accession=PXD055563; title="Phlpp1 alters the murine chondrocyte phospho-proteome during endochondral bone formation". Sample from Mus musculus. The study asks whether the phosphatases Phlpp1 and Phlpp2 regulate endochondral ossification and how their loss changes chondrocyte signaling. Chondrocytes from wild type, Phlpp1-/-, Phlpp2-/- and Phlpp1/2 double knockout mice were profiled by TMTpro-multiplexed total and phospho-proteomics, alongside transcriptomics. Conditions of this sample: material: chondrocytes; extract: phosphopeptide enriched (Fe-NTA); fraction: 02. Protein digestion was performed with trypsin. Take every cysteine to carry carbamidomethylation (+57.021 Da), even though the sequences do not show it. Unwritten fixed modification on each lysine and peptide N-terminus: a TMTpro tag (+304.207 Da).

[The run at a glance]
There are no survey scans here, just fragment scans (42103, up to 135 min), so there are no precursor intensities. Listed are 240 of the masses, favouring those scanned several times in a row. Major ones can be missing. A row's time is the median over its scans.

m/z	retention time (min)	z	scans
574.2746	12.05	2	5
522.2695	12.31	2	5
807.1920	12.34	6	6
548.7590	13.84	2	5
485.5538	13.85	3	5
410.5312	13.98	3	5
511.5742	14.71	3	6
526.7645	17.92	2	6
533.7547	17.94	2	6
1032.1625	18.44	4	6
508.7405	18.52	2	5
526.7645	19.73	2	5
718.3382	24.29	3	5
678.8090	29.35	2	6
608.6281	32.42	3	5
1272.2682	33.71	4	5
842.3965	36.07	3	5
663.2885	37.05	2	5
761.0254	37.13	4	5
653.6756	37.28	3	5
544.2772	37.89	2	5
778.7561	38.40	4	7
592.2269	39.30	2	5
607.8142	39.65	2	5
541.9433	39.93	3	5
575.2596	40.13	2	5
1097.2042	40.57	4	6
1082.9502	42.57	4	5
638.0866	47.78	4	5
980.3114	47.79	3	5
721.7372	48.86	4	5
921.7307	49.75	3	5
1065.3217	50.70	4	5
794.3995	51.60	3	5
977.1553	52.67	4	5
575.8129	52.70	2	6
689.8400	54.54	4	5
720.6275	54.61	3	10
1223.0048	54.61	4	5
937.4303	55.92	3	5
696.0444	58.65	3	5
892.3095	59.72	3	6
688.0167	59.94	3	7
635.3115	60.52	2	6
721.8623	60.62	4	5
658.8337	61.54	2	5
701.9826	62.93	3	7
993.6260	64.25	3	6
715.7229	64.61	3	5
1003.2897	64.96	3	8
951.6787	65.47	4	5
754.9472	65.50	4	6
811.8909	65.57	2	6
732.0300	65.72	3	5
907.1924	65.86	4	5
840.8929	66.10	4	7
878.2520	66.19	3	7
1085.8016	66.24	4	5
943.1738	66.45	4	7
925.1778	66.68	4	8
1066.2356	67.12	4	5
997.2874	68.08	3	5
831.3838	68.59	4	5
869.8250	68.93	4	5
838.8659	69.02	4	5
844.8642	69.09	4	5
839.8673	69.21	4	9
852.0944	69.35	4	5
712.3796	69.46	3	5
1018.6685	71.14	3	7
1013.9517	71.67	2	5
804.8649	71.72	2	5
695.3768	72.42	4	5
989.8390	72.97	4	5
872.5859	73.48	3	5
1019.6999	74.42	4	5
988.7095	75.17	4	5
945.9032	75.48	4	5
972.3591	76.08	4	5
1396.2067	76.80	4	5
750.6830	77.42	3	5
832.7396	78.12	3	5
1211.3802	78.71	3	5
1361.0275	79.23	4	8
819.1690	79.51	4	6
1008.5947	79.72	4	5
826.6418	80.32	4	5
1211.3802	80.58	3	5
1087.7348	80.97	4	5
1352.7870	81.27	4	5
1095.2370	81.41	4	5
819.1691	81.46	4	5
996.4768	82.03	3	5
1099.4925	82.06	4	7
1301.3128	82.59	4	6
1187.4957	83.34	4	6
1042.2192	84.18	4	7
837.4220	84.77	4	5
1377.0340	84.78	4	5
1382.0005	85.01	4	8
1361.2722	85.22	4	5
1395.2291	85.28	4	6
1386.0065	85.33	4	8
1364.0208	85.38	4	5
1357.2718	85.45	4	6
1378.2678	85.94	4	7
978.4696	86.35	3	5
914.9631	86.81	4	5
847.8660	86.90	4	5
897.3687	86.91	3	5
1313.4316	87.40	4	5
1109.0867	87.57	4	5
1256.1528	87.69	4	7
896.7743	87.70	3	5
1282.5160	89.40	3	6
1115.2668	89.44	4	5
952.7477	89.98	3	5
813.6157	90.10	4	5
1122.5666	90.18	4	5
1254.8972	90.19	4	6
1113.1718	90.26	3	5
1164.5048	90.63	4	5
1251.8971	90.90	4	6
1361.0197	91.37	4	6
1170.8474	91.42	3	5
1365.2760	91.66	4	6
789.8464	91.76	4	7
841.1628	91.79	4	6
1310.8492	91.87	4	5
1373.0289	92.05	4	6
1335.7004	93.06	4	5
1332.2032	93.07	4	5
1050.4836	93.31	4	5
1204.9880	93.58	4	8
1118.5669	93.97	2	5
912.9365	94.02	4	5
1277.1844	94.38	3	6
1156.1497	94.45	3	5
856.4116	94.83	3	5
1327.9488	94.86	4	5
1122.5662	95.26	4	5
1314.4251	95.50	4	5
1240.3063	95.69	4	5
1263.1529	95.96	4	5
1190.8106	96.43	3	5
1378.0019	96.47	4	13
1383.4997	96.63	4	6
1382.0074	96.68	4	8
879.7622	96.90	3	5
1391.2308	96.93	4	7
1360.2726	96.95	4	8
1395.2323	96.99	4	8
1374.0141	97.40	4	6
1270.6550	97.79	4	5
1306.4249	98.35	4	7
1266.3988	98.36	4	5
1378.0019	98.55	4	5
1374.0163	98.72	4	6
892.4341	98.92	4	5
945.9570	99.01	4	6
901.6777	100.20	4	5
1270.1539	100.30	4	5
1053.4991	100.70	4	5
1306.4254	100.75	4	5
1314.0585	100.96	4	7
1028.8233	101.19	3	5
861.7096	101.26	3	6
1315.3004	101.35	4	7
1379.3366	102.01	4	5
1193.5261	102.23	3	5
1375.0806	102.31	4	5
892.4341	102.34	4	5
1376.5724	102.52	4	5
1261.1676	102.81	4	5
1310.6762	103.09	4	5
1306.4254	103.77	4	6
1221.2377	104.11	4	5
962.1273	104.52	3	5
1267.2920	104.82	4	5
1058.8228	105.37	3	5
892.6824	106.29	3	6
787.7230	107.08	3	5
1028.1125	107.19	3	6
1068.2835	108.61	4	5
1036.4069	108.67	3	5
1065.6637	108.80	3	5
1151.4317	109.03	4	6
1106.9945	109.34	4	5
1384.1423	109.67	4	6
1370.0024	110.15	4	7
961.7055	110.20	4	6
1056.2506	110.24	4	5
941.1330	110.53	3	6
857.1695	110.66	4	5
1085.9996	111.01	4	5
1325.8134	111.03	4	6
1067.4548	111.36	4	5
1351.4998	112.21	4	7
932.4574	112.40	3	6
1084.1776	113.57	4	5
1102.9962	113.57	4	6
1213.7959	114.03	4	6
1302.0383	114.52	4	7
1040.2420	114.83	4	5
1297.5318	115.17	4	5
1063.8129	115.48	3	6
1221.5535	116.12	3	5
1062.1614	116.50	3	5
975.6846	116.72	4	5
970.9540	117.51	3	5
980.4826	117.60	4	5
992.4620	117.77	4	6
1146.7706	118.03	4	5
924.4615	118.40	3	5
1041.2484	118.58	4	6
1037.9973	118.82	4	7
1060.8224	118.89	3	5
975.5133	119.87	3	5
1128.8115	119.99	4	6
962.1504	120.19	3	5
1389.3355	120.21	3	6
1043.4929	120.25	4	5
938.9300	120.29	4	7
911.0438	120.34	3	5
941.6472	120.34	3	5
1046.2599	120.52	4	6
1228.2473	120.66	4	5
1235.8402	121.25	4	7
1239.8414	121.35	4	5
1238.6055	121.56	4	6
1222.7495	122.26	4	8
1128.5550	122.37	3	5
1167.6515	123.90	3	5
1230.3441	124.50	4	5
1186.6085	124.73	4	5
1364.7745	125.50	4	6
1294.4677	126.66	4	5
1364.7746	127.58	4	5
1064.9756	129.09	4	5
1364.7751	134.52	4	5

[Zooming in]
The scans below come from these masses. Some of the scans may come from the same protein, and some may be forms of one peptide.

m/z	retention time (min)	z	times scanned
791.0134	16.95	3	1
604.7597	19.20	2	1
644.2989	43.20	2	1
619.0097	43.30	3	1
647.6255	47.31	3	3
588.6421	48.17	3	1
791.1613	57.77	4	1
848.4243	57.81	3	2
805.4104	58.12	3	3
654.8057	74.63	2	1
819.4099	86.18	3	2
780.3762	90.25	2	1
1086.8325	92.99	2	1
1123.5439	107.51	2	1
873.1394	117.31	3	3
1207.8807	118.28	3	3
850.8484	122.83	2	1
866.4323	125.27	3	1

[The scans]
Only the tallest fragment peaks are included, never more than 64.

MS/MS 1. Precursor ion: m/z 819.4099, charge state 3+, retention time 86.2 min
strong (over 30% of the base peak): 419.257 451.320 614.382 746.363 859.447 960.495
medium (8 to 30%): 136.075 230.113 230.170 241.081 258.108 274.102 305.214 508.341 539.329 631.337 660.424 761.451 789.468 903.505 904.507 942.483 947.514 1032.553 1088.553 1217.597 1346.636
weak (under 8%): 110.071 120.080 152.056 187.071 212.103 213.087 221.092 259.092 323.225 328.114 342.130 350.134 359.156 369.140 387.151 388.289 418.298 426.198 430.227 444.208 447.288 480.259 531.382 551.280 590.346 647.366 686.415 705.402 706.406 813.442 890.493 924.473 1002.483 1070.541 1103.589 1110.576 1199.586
Fragment assignments: 451.320 y1 +K; 614.382 y2 +Y; 761.451 y3 +F; 890.493 y4 +E; 947.514 y5 +G; 1110.576 y6 +Y; 419.257 b1 +N; 631.337 b3 +PD; 746.363 b4 +D; 859.447 b5 +I; 960.495 b6 +T; 1088.553 b7 +Q; 1217.597 b8 +E; 1346.636 b9 +E; 942.483 b6-H2O; 1070.541 b7-H2O; 1199.586 b8-H2O; 187.071 int(GE); 212.103 int(TQ-H2O); 213.087 int(PD); 221.092 int(YG); 230.113 int(TQ); 241.081 int(EE-H2O); 258.108 int(QE); 259.092 int(EE); 328.114 int(PDD); 350.134 int(EYG); 359.156 int(TQE); 369.140 int(QEE-H2O); 387.151 int(QEE); 120.080 F immonium; 136.075 Y immonium; 305.214 cleaved tag
Suggested sequence: NPDDITQEEYGEFYK [99%]

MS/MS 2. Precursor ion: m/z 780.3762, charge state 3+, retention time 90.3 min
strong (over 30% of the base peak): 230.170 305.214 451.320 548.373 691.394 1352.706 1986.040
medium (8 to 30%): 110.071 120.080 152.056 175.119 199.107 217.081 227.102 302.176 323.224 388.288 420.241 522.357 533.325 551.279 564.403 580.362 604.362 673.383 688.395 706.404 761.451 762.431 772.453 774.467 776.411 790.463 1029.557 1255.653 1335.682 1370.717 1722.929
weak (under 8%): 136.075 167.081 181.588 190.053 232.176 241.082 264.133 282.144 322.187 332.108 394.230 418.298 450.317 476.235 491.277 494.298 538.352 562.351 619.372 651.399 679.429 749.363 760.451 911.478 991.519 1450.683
Fragment assignments: no assignments
Suggested sequence: unassigned

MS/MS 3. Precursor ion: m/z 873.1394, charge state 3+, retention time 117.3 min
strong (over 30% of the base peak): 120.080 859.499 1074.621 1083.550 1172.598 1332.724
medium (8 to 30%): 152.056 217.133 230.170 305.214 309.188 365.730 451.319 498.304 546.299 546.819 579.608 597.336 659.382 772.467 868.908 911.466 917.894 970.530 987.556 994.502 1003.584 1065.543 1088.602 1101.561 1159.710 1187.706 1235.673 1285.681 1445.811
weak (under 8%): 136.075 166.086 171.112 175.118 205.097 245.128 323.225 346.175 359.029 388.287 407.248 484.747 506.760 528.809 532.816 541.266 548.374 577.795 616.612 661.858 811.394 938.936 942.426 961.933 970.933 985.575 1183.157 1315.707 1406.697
Fragment assignments: 175.118 y1 +R; 546.299 y5; 659.382 y6 +L; 772.467 y7 +I; 859.499 y8 +S; 987.556 y9 +Q; 1088.602 y10 +T; 1235.673 y11 +F; 1332.724 y12 +P; 1445.811 y13 +L; 1101.561 b7; 1172.598 b8 +A; 1285.681 b9 +L; 970.530 y9-NH3; 1315.707 y12-NH3; 309.188 b3-H3PO4++; 365.730 b4-H3PO4++; 911.466 b5-H2O; 506.760 b6-H2O++; 1003.584 b7-H3PO4; 1083.550 b7-H2O; 1074.621 b8-H3PO4; 577.795 b8-H2O++; 1187.706 b9-H3PO4; 217.133 int(PF-CO); 245.128 int(PF); 346.175 int(PFT); 120.080 F immonium; 305.214 cleaved tag
Suggested sequence: RSS[Phospho]LTTAALPFTQSILSQVGR [50%]; alternatively RS[Phospho]SLTTAALPFTQSILSQVGR [50%]
Positional isomers that this scan does not fully resolve.

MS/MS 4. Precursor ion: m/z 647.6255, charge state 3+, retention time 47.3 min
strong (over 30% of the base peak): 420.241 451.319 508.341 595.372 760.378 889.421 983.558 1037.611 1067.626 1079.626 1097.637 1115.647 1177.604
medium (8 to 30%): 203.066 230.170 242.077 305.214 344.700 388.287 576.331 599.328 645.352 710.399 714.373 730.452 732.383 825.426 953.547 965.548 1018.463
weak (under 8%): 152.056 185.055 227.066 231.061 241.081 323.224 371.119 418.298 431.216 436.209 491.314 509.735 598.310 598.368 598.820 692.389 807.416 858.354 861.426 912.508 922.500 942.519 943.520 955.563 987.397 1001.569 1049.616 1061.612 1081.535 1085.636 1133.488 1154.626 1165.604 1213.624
Fragment assignments: 451.319 y1 +K; 508.341 y2 +G; 595.372 y3 +S; 710.399 y4 +D; 825.426 y5 +D; 420.241 b1 +D; 576.331 b3 +VG; 858.354 b5 +S[Phospho]D; 987.397 b6 +E; 692.389 y4-H2O; 807.416 y5-H2O; 645.352 b4-H3PO4; 760.378 b5-H3PO4; 889.421 b6-H3PO4; 1018.463 b7-H3PO4; 1133.488 b8-H3PO4; 491.314 a2; 185.055 int(DS-H2O); 203.066 int(DS); 231.061 int(DD); 305.214 cleaved tag
Suggested sequence: DVGS[Phospho]DEEDDSGK [99%]

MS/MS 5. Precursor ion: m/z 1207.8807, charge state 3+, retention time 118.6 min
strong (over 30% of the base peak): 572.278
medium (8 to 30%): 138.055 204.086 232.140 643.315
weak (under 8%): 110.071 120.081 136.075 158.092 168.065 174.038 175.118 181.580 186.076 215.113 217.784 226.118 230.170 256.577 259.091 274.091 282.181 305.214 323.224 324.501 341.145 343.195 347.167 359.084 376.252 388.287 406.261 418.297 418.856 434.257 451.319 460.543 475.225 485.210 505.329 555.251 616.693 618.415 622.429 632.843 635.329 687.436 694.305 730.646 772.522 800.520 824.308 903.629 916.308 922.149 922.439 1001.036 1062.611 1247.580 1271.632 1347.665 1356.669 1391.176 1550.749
Fragment assignments: no assignments
Suggested sequence: unassigned

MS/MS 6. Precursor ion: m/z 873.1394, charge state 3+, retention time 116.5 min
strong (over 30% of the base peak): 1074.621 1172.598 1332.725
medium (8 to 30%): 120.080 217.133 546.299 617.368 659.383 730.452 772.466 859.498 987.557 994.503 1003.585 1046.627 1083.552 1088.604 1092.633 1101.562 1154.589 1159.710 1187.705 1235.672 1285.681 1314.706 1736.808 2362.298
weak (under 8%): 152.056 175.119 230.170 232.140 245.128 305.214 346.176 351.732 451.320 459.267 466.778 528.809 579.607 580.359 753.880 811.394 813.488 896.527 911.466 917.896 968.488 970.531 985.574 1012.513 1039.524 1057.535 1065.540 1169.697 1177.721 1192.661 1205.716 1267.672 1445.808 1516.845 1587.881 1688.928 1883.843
Fragment assignments: 175.119 y1 +R; 232.140 y2 +G; 459.267 y4 +QV; 546.299 y5 +S; 659.383 y6 +L; 772.466 y7 +I; 859.498 y8 +S; 987.557 y9 +Q; 1088.604 y10 +T; 1235.672 y11 +F; 1332.725 y12 +P; 1445.808 y13 +L; 1516.845 y14 +A; 1587.881 y15 +A; 1688.928 y16 +T; 1101.562 b7; 1172.598 b8 +A; 1285.681 b9 +L; 970.531 y9-NH3; 1314.706 y12-H2O; 617.368 b3-H3PO4; 730.452 b4-H3PO4; 911.466 b5-H2O; 1012.513 b6-H2O; 466.778 b6-H3PO4++; 1003.585 b7-H3PO4; 1083.552 b7-H2O; 1074.621 b8-H3PO4; 1154.589 b8-H2O; 1187.705 b9-H3PO4; 1267.672 b9-H2O; 217.133 int(PF-CO); 245.128 int(PF); 346.176 int(PFT); 120.080 F immonium; 305.214 cleaved tag
Suggested sequence: RSS[Phospho]LTTAALPFTQSILSQVGR [60%]; alternatively RS[Phospho]SLTTAALPFTQSILSQVGR [40%]
Positional isomers that this scan does not fully resolve.

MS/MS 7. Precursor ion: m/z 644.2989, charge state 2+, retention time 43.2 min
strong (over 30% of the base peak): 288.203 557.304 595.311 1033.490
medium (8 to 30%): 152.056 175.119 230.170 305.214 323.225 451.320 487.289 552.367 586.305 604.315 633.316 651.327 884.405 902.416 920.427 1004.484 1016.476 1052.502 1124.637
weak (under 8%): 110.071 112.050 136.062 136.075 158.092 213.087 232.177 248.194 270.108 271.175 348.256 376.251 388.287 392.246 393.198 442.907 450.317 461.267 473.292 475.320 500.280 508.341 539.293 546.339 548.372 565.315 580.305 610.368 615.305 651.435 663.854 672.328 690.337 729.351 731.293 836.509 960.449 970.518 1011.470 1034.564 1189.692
Fragment assignments: 175.119 y1 +R; 288.203 y2 +L; 500.280 y4 +PD; 557.304 y5 +G; 672.328 y6 +D; 729.351 y7 +G; 392.246 b1 +S; 731.293 b4 +S[Phospho]GD; 158.092 y1-NH3; 271.175 y2-NH3; 539.293 y5-H2O; 461.267 b2-H3PO4; 633.316 b4-H3PO4; 690.337 b5-H3PO4; 902.416 b7-H3PO4; 595.311 precursor-H3PO4++; 270.108 int(DGP); 305.214 cleaved tag
Suggested sequence: SS[Phospho]GDGPDLR [98%]

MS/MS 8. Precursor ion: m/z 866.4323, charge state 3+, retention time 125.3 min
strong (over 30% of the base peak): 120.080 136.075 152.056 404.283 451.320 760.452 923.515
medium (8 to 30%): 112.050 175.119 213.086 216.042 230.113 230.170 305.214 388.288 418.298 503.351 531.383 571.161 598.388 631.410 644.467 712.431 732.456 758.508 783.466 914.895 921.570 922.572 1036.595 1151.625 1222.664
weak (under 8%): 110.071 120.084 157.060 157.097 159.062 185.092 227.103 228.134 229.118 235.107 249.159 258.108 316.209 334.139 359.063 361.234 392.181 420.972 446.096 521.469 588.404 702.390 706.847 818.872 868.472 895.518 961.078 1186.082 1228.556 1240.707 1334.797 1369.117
Fragment assignments: 451.320 y1 +K; 598.388 y2 +F; 712.431 y3 +N; 783.466 y4 +A; 1228.556 y7 +SDY[Phospho]; 404.283 b1 +V; 503.351 b2 +V; 631.410 b3 +Q; 760.452 b4 +E; 923.515 b5 +Y; 1036.595 b6 +I; 1151.625 b7 +D; 1222.664 b8 +A; 732.456 a4; 895.518 a5; 228.134 int(VQ); 229.118 int(ID); 230.113 int(QE-CO); 235.107 int(FS); 258.108 int(QE); 334.139 int(DAF); 359.063 int(DY[Phospho]); 392.181 int(YID); 446.096 int(SDY[Phospho]); 120.080 F immonium; 136.075 Y immonium; 216.042 Y(ph) immonium; 305.214 cleaved tag
Suggested sequence: VVQEYIDAFSDY[Phospho]ANFK [60%]; alternatively VVQEYIDAFS[Phospho]DYANFK [35%]
Positional isomers that this scan does not fully resolve.

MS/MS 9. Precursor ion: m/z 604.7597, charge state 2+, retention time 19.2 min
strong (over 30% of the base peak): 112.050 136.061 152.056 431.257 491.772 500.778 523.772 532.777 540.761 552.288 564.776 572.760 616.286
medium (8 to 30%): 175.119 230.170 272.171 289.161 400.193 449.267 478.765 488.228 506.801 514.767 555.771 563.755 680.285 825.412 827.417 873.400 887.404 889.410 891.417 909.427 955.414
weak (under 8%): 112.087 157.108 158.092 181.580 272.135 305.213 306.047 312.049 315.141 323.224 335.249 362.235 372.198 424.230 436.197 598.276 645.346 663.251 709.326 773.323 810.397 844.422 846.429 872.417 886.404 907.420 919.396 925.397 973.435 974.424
Fragment assignments: 175.119 y1 +R; 289.161 y2 +N; 436.197 y3 +M[Oxidation]; 680.285 y5 +PM[Oxidation]; 362.235 b1 +G; 773.323 b4 +S[Phospho]PM[Oxidation]; 157.108 y1-H2O; 158.092 y1-NH3; 272.135 y2-NH3; 372.198 y3-CH4SO; 616.286 y5-CH4SO; 663.251 y5-NH3; 431.257 b2-H3PO4; 709.326 b4-CH4SO; 555.771 precursor-H3PO4++; 572.760 precursor-CH4SO++; 112.087 R-NH3 immonium; 305.213 cleaved tag
Suggested sequence: GS[Phospho]PM[Oxidation]M[Oxidation]NR [90%]

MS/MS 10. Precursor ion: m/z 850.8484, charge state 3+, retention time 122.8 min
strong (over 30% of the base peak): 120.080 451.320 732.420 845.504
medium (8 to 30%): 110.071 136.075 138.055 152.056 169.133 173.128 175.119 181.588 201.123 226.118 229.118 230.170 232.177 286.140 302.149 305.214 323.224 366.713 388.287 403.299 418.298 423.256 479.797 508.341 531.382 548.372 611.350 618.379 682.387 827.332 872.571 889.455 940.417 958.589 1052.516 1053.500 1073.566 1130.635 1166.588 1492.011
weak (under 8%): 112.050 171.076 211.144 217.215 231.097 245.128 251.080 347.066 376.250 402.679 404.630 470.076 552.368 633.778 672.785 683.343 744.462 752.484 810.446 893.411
Fragment assignments: 451.320 y1 +K; 548.372 y2 +P; 418.298 b1 +I; 732.420 b4 +NEA; 845.504 b5 +L; 958.589 b6 +I; 110.071 H immonium; 305.214 cleaved tag
Suggested sequence: INEALITTILHLLN[Deamidated]HPK via the M+1 peak [70%]

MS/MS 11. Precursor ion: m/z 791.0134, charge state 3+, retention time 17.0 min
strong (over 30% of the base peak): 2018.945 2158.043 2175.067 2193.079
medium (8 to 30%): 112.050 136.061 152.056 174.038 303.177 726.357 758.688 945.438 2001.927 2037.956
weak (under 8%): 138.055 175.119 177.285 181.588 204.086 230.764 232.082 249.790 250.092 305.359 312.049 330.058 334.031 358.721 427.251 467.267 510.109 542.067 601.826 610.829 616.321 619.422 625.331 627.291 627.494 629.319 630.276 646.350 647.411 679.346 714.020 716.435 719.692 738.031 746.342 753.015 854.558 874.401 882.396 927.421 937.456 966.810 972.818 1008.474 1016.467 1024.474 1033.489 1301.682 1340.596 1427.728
Fragment assignments: 175.119 y1 +R; 303.177 y2 +Q; 746.342 y6; 874.401 y7 +Q; 945.438 y8 +A; 647.411 b3 +RSV; 927.421 y8-H2O; 716.435 b4-H3PO4; 358.721 b4-H3PO4++; 427.251 b5-H3PO4++; 619.422 a3
Suggested sequence: RSVS[Phospho]HGS[Phospho]NHAQNAEEQR [85%]; alternatively RS[Phospho]VSHGS[Phospho]NHAQNAEEQR [5%]
Positional isomers that this scan does not fully resolve.

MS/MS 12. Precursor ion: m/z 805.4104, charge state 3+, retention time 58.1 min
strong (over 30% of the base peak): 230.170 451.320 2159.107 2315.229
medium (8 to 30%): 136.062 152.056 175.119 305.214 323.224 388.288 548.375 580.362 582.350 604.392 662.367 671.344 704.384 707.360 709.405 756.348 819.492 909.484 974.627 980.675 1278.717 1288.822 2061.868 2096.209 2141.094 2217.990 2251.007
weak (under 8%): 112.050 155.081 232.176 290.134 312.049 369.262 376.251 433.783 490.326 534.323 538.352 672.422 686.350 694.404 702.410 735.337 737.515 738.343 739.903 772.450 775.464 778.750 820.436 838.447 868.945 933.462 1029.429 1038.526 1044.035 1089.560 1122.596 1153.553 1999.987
Fragment assignments: 451.320 y1 +K; 580.362 y2 +E; 709.405 y3 +E; 838.447 y4 +E; 909.484 y5 +A; 1038.526 y6 +E; 1153.553 y7 +D; 737.515 b1 +K; 369.262 b1++; 433.783 b2++ +E; 490.326 b3++ +I; 820.436 y4-H2O; 582.350 b5-H3PO4++; 1278.717 b6-H3PO4; 704.384 b7-H3PO4++; 739.903 b8-H3PO4++; 868.945 b10-H3PO4++; 933.462 b11-H3PO4++; 305.214 cleaved tag
Suggested sequence: KEIS[Phospho]DDEAEEEK [99%]

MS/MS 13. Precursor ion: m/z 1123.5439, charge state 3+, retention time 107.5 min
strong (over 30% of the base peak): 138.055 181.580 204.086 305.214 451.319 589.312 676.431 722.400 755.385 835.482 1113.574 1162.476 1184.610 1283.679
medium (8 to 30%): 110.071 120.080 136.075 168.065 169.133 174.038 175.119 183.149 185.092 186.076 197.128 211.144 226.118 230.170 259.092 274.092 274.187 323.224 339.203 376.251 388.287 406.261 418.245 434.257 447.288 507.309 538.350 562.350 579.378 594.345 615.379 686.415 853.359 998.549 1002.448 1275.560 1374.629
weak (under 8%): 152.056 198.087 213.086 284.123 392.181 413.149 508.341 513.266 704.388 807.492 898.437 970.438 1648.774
Fragment assignments: 175.119 y1 +R; 274.187 y2 +V; 589.312 y5 +PSM; 853.359 y7 +PS[Phospho]; 406.261 b1 +T; 507.309 b2 +T; 594.345 b3 +S; 722.400 b4 +Q; 835.482 b5 +L; 998.549 b6 +Y; 1113.574 b7 +D; 1184.610 b8 +A; 1283.679 b9 +V; 755.385 y7-H3PO4; 1002.448 y9-H3PO4; 1162.476 y10-H3PO4; 1275.560 y11-H3PO4; 1374.629 y12-H3PO4; 704.388 b4-H2O; 807.492 a5; 169.133 int(VP-CO); 183.149 int(PI-CO); 185.092 int(PS); 197.128 int(VP); 211.144 int(PI); 339.203 int(PIQ); 392.181 int(LYD); 513.266 int(PIQSS); 136.075 Y immonium; 305.214 cleaved tag
Suggested sequence: TTSQLYDAVPIQSSVVLCSCPS[Phospho]PSMVR via the M+2 peak [99%]

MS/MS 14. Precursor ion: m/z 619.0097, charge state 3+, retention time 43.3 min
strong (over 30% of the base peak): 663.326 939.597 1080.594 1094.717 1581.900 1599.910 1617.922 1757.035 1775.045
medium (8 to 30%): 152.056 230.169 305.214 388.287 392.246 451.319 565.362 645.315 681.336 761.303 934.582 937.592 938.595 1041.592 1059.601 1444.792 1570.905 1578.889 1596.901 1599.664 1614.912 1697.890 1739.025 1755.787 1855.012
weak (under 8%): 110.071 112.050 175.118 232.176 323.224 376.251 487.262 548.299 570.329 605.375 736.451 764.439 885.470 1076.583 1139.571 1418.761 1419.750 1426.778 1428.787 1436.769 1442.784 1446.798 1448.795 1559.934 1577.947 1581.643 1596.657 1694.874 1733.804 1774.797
Fragment assignments: 451.319 y1 +K; 565.362 y3 +GG; 1094.717 y5 +PK; 605.375 y6++ +D; 392.246 b1 +S; 761.303 b4 +S[Phospho]SD; 548.299 b3-H3PO4; 663.326 b4-H3PO4; 1855.012 precursor; 305.214 cleaved tag
Suggested sequence: SS[Phospho]SDPKGGK [50%]; alternatively SSS[Phospho]DPKGGK [45%]
Positional isomers that this scan does not fully resolve.

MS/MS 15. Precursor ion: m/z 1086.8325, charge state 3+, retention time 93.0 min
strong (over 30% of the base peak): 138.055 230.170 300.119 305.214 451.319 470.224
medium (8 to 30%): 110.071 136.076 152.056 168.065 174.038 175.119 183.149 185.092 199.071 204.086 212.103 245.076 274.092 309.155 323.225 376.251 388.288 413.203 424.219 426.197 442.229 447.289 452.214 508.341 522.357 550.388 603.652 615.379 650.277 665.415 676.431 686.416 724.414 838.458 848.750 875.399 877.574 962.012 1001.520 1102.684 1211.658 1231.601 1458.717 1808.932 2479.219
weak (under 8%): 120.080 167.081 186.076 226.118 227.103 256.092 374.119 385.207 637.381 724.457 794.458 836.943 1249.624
Fragment assignments: 451.319 y1 +K; 522.357 y2 +A; 637.381 y3 +D; 724.414 y4 +S; 1231.601 y9; 376.251 b1 +A; 136.076 Y immonium; 305.214 cleaved tag
Suggested sequence: AVS[Phospho]EMS[Phospho]AEIGAMISVSSAEYGSDAK [25%]; alternatively AVSEMS[Phospho]AEIGAMIS[Phospho]VSSAEYGSDAK [15%]; alternatively AVSEMS[Phospho]AEIGAMISVS[Phospho]SAEYGSDAK [10%]; alternatively AVSEMSAEIGAMIS[Phospho]VS[Phospho]SAEYGSDAK [5%]
Positional isomers that this scan does not fully resolve.

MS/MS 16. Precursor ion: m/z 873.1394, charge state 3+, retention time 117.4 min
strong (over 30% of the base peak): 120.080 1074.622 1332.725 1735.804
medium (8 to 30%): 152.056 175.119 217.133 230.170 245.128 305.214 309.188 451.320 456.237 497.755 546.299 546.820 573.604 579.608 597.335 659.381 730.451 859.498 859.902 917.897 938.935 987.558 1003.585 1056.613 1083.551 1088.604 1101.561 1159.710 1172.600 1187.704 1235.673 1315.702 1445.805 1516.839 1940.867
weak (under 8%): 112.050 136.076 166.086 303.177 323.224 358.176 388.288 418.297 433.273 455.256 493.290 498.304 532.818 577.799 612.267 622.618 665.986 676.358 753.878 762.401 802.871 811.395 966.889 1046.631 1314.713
Fragment assignments: 175.119 y1 +R; 546.299 y5; 659.381 y6 +L; 859.498 y8 +SI; 987.558 y9 +Q; 1088.604 y10 +T; 1235.673 y11 +F; 1332.725 y12 +P; 1445.805 y13 +L; 1516.839 y14 +A; 358.176 b3++ +RSS[Phospho]; 1101.561 b7; 1172.600 b8 +A; 1314.713 y12-H2O; 1315.702 y12-NH3; 309.188 b3-H3PO4++; 730.451 b4-H3PO4; 811.395 b4-NH3; 456.237 b5-H2O++; 1003.585 b7-H3PO4; 1083.551 b7-H2O; 1074.622 b8-H3PO4; 577.799 b8-H2O++; 1187.704 b9-H3PO4; 217.133 int(PF-CO); 245.128 int(PF); 120.080 F immonium; 305.214 cleaved tag
Suggested sequence: RSS[Phospho]LTTAALPFTQSILSQVGR [55%]; alternatively RS[Phospho]SLTTAALPFTQSILSQVGR [45%]
Positional isomers that this scan does not fully resolve.

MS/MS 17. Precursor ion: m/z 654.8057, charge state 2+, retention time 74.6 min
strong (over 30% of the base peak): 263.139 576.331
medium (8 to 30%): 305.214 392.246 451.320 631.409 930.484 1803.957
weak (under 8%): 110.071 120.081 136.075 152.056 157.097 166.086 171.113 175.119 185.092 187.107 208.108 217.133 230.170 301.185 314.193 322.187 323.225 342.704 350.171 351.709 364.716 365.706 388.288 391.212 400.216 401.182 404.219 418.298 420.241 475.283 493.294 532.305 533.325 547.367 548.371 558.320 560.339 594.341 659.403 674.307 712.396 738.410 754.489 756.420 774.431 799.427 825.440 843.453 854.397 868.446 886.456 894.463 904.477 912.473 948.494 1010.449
Fragment assignments: 166.086 y1 +F; 263.139 y2 +P; 350.171 y3 +S; 392.246 b1 +S; 493.294 b2 +T; 674.307 b3 +T[Phospho]; 475.283 b2-H2O; 576.331 b3-H3PO4; 774.431 b5-H3PO4; 854.397 b5-H2O; 948.494 b7-H3PO4; 157.097 int(SP-CO); 185.092 int(SP); 120.081 F immonium; 305.214 cleaved tag
Suggested sequence: STT[Phospho]PTSSPF [75%]; alternatively STTPT[Phospho]SSPF [15%]; alternatively STTPTS[Phospho]SPF [5%]
Positional isomers that this scan does not fully resolve.

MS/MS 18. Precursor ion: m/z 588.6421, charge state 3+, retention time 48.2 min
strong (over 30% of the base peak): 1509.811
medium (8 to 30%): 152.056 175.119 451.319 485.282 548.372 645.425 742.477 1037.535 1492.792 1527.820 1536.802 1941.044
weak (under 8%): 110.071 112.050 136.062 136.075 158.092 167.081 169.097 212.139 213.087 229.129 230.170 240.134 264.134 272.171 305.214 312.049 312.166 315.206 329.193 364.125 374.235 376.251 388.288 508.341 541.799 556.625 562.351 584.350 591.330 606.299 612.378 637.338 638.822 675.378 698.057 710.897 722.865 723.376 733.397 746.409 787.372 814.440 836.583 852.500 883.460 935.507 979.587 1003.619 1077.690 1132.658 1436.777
Fragment assignments: 175.119 y1 +R; 485.282 y5; 584.350 y6 +V; 814.440 y8 +TE; 376.251 b1 +A; 315.206 b3++ +PR; 158.092 y1-NH3; 229.129 y2-NH3; 883.460 y9-H3PO4; 1037.535 y11-H3PO4; 612.378 b3-NH3; 852.500 b6-H3PO4; 541.799 b8-H3PO4++; 591.330 b9-H3PO4++; 675.378 b11-H3PO4++; 710.897 b12-H3PO4++; 746.409 b13-H3PO4++; 240.134 int(PAA); 305.214 cleaved tag
Suggested sequence: APRPGS[Phospho]TEVPAAAR [98%]

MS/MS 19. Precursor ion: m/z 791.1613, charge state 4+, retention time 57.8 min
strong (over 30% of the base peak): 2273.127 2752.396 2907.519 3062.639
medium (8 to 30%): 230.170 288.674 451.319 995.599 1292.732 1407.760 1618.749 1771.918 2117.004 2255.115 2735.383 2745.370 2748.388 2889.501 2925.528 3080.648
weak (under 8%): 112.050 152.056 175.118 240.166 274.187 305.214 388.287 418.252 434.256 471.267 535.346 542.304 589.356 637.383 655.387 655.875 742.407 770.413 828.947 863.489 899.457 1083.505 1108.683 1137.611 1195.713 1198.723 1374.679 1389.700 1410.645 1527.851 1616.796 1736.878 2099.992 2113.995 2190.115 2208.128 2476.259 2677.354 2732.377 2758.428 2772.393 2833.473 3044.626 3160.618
Fragment assignments: 451.319 y1 +K; 637.383 y3 +GE; 535.346 y4++ +K; 1198.723 y5 +E; 1527.851 y8 +AEE; 828.947 y9++ +E; 1771.918 y10 +D; 434.256 b1 +E; 995.599 b3 +KE; 1108.683 b4 +I; 655.387 y6-H2O++; 655.875 y6-NH3++; 589.356 b5-H3PO4++; 1292.732 b6-H3PO4; 1407.760 b7-H3PO4; 1736.878 b10-H3PO4; 305.214 cleaved tag
Suggested sequence: EKEIS[Phospho]DDEAEEEKGEK [99%]

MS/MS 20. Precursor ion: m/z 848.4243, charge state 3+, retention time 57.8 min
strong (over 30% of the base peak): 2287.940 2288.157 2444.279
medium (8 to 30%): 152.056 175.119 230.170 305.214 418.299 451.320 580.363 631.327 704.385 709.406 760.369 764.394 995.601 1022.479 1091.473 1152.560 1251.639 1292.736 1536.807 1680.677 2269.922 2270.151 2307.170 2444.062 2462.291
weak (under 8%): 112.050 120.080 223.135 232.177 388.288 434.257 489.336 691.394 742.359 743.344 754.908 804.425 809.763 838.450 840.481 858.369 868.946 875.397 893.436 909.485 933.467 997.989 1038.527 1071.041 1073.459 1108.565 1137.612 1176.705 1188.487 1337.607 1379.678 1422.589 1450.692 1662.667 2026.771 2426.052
Against scan 12, this peptide measures about 129.04 Da heavier. The peaks in common include scan 12's y1, y2, y3, y4, y5 and y6.
Fragment assignments: 451.320 y1 +K; 580.363 y2 +E; 709.406 y3 +E; 838.450 y4 +E; 909.485 y5 +A; 1038.527 y6 +E; 434.257 b1 +E; 995.601 b3 +KE; 691.394 y3-H2O; 1337.607 y9-H3PO4; 1450.692 y10-H3PO4; 1292.736 b6-H3PO4; 704.385 b7-H3PO4++; 1536.807 b8-H3PO4; 804.425 b9-H3PO4++; 868.946 b10-H3PO4++; 933.467 b11-H3PO4++; 997.989 b12-H3PO4++; 305.214 cleaved tag
Suggested sequence: EKEIS[Phospho]DDEAEEEK [99%]

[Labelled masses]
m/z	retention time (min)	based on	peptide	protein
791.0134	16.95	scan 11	RSVS[Phospho]HGS[Phospho]NHAQNAEEQR (site uncertain)	Prrc2c
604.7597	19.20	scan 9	GS[Phospho]PM[Oxidation]M[Oxidation]NR	Ncor1
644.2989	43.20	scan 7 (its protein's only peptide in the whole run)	SS[Phospho]GDGPDLR	Nos1 (rests on one peptide)
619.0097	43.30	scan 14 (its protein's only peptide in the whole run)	SS[Phospho]SDPKGGK (site uncertain)	Rictor (rests on one peptide)
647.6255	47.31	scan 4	DVGS[Phospho]DEEDDSGK	Hsp90ab1
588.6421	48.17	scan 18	APRPGS[Phospho]TEVPAAAR	Pank1
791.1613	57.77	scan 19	EKEIS[Phospho]DDEAEEEKGEK	Hsp90ab1
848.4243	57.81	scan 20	EKEIS[Phospho]DDEAEEEK	Hsp90ab1
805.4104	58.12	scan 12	KEIS[Phospho]DDEAEEEK	Hsp90ab1
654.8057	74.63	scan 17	STT[Phospho]PTSSPF (site uncertain)	Prrc2c
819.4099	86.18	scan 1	NPDDITQEEYGEFYK	Hsp90ab1
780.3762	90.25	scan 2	unknown	-
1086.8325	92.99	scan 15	AVS[Phospho]EMS[Phospho]AEIGAMISVSSAEYGSDAK (only a guess)	Prrc2c, if the peptide is right
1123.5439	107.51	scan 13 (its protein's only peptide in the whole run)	TTSQLYDAVPIQSSVVLCSCPS[Phospho]PSMVR via the M+2 peak	Pdpk1 (rests on one peptide)
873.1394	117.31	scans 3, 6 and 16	RSS[Phospho]LTTAALPFTQSILSQVGR (site uncertain)	Tbc1d25
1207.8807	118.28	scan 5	unknown	-
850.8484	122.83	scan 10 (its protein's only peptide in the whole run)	INEALITTILHLLN[Deamidated]HPK via the M+1 peak (uncertain)	Rictor, if the peptide is right (rests on one peptide)
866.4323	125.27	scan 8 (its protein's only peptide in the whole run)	VVQEYIDAFSDY[Phospho]ANFK (site uncertain)	Ptpra (rests on one peptide)

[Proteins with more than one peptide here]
- Scans 1, 4, 12, 19 and 20: 5 peptides of Heat shock protein HSP 90-beta (Hsp90ab1, P11499). These scans cover residues 222-237, 252-263 and 292-306 of its 724 residues.
- Scans 11 and 17: 2 peptides of Protein PRRC2C (Prrc2c, Q3TLH4). These scans cover residues 898-914 and 2632-2640 of its 2846 residues. Scan 15 may belong here too.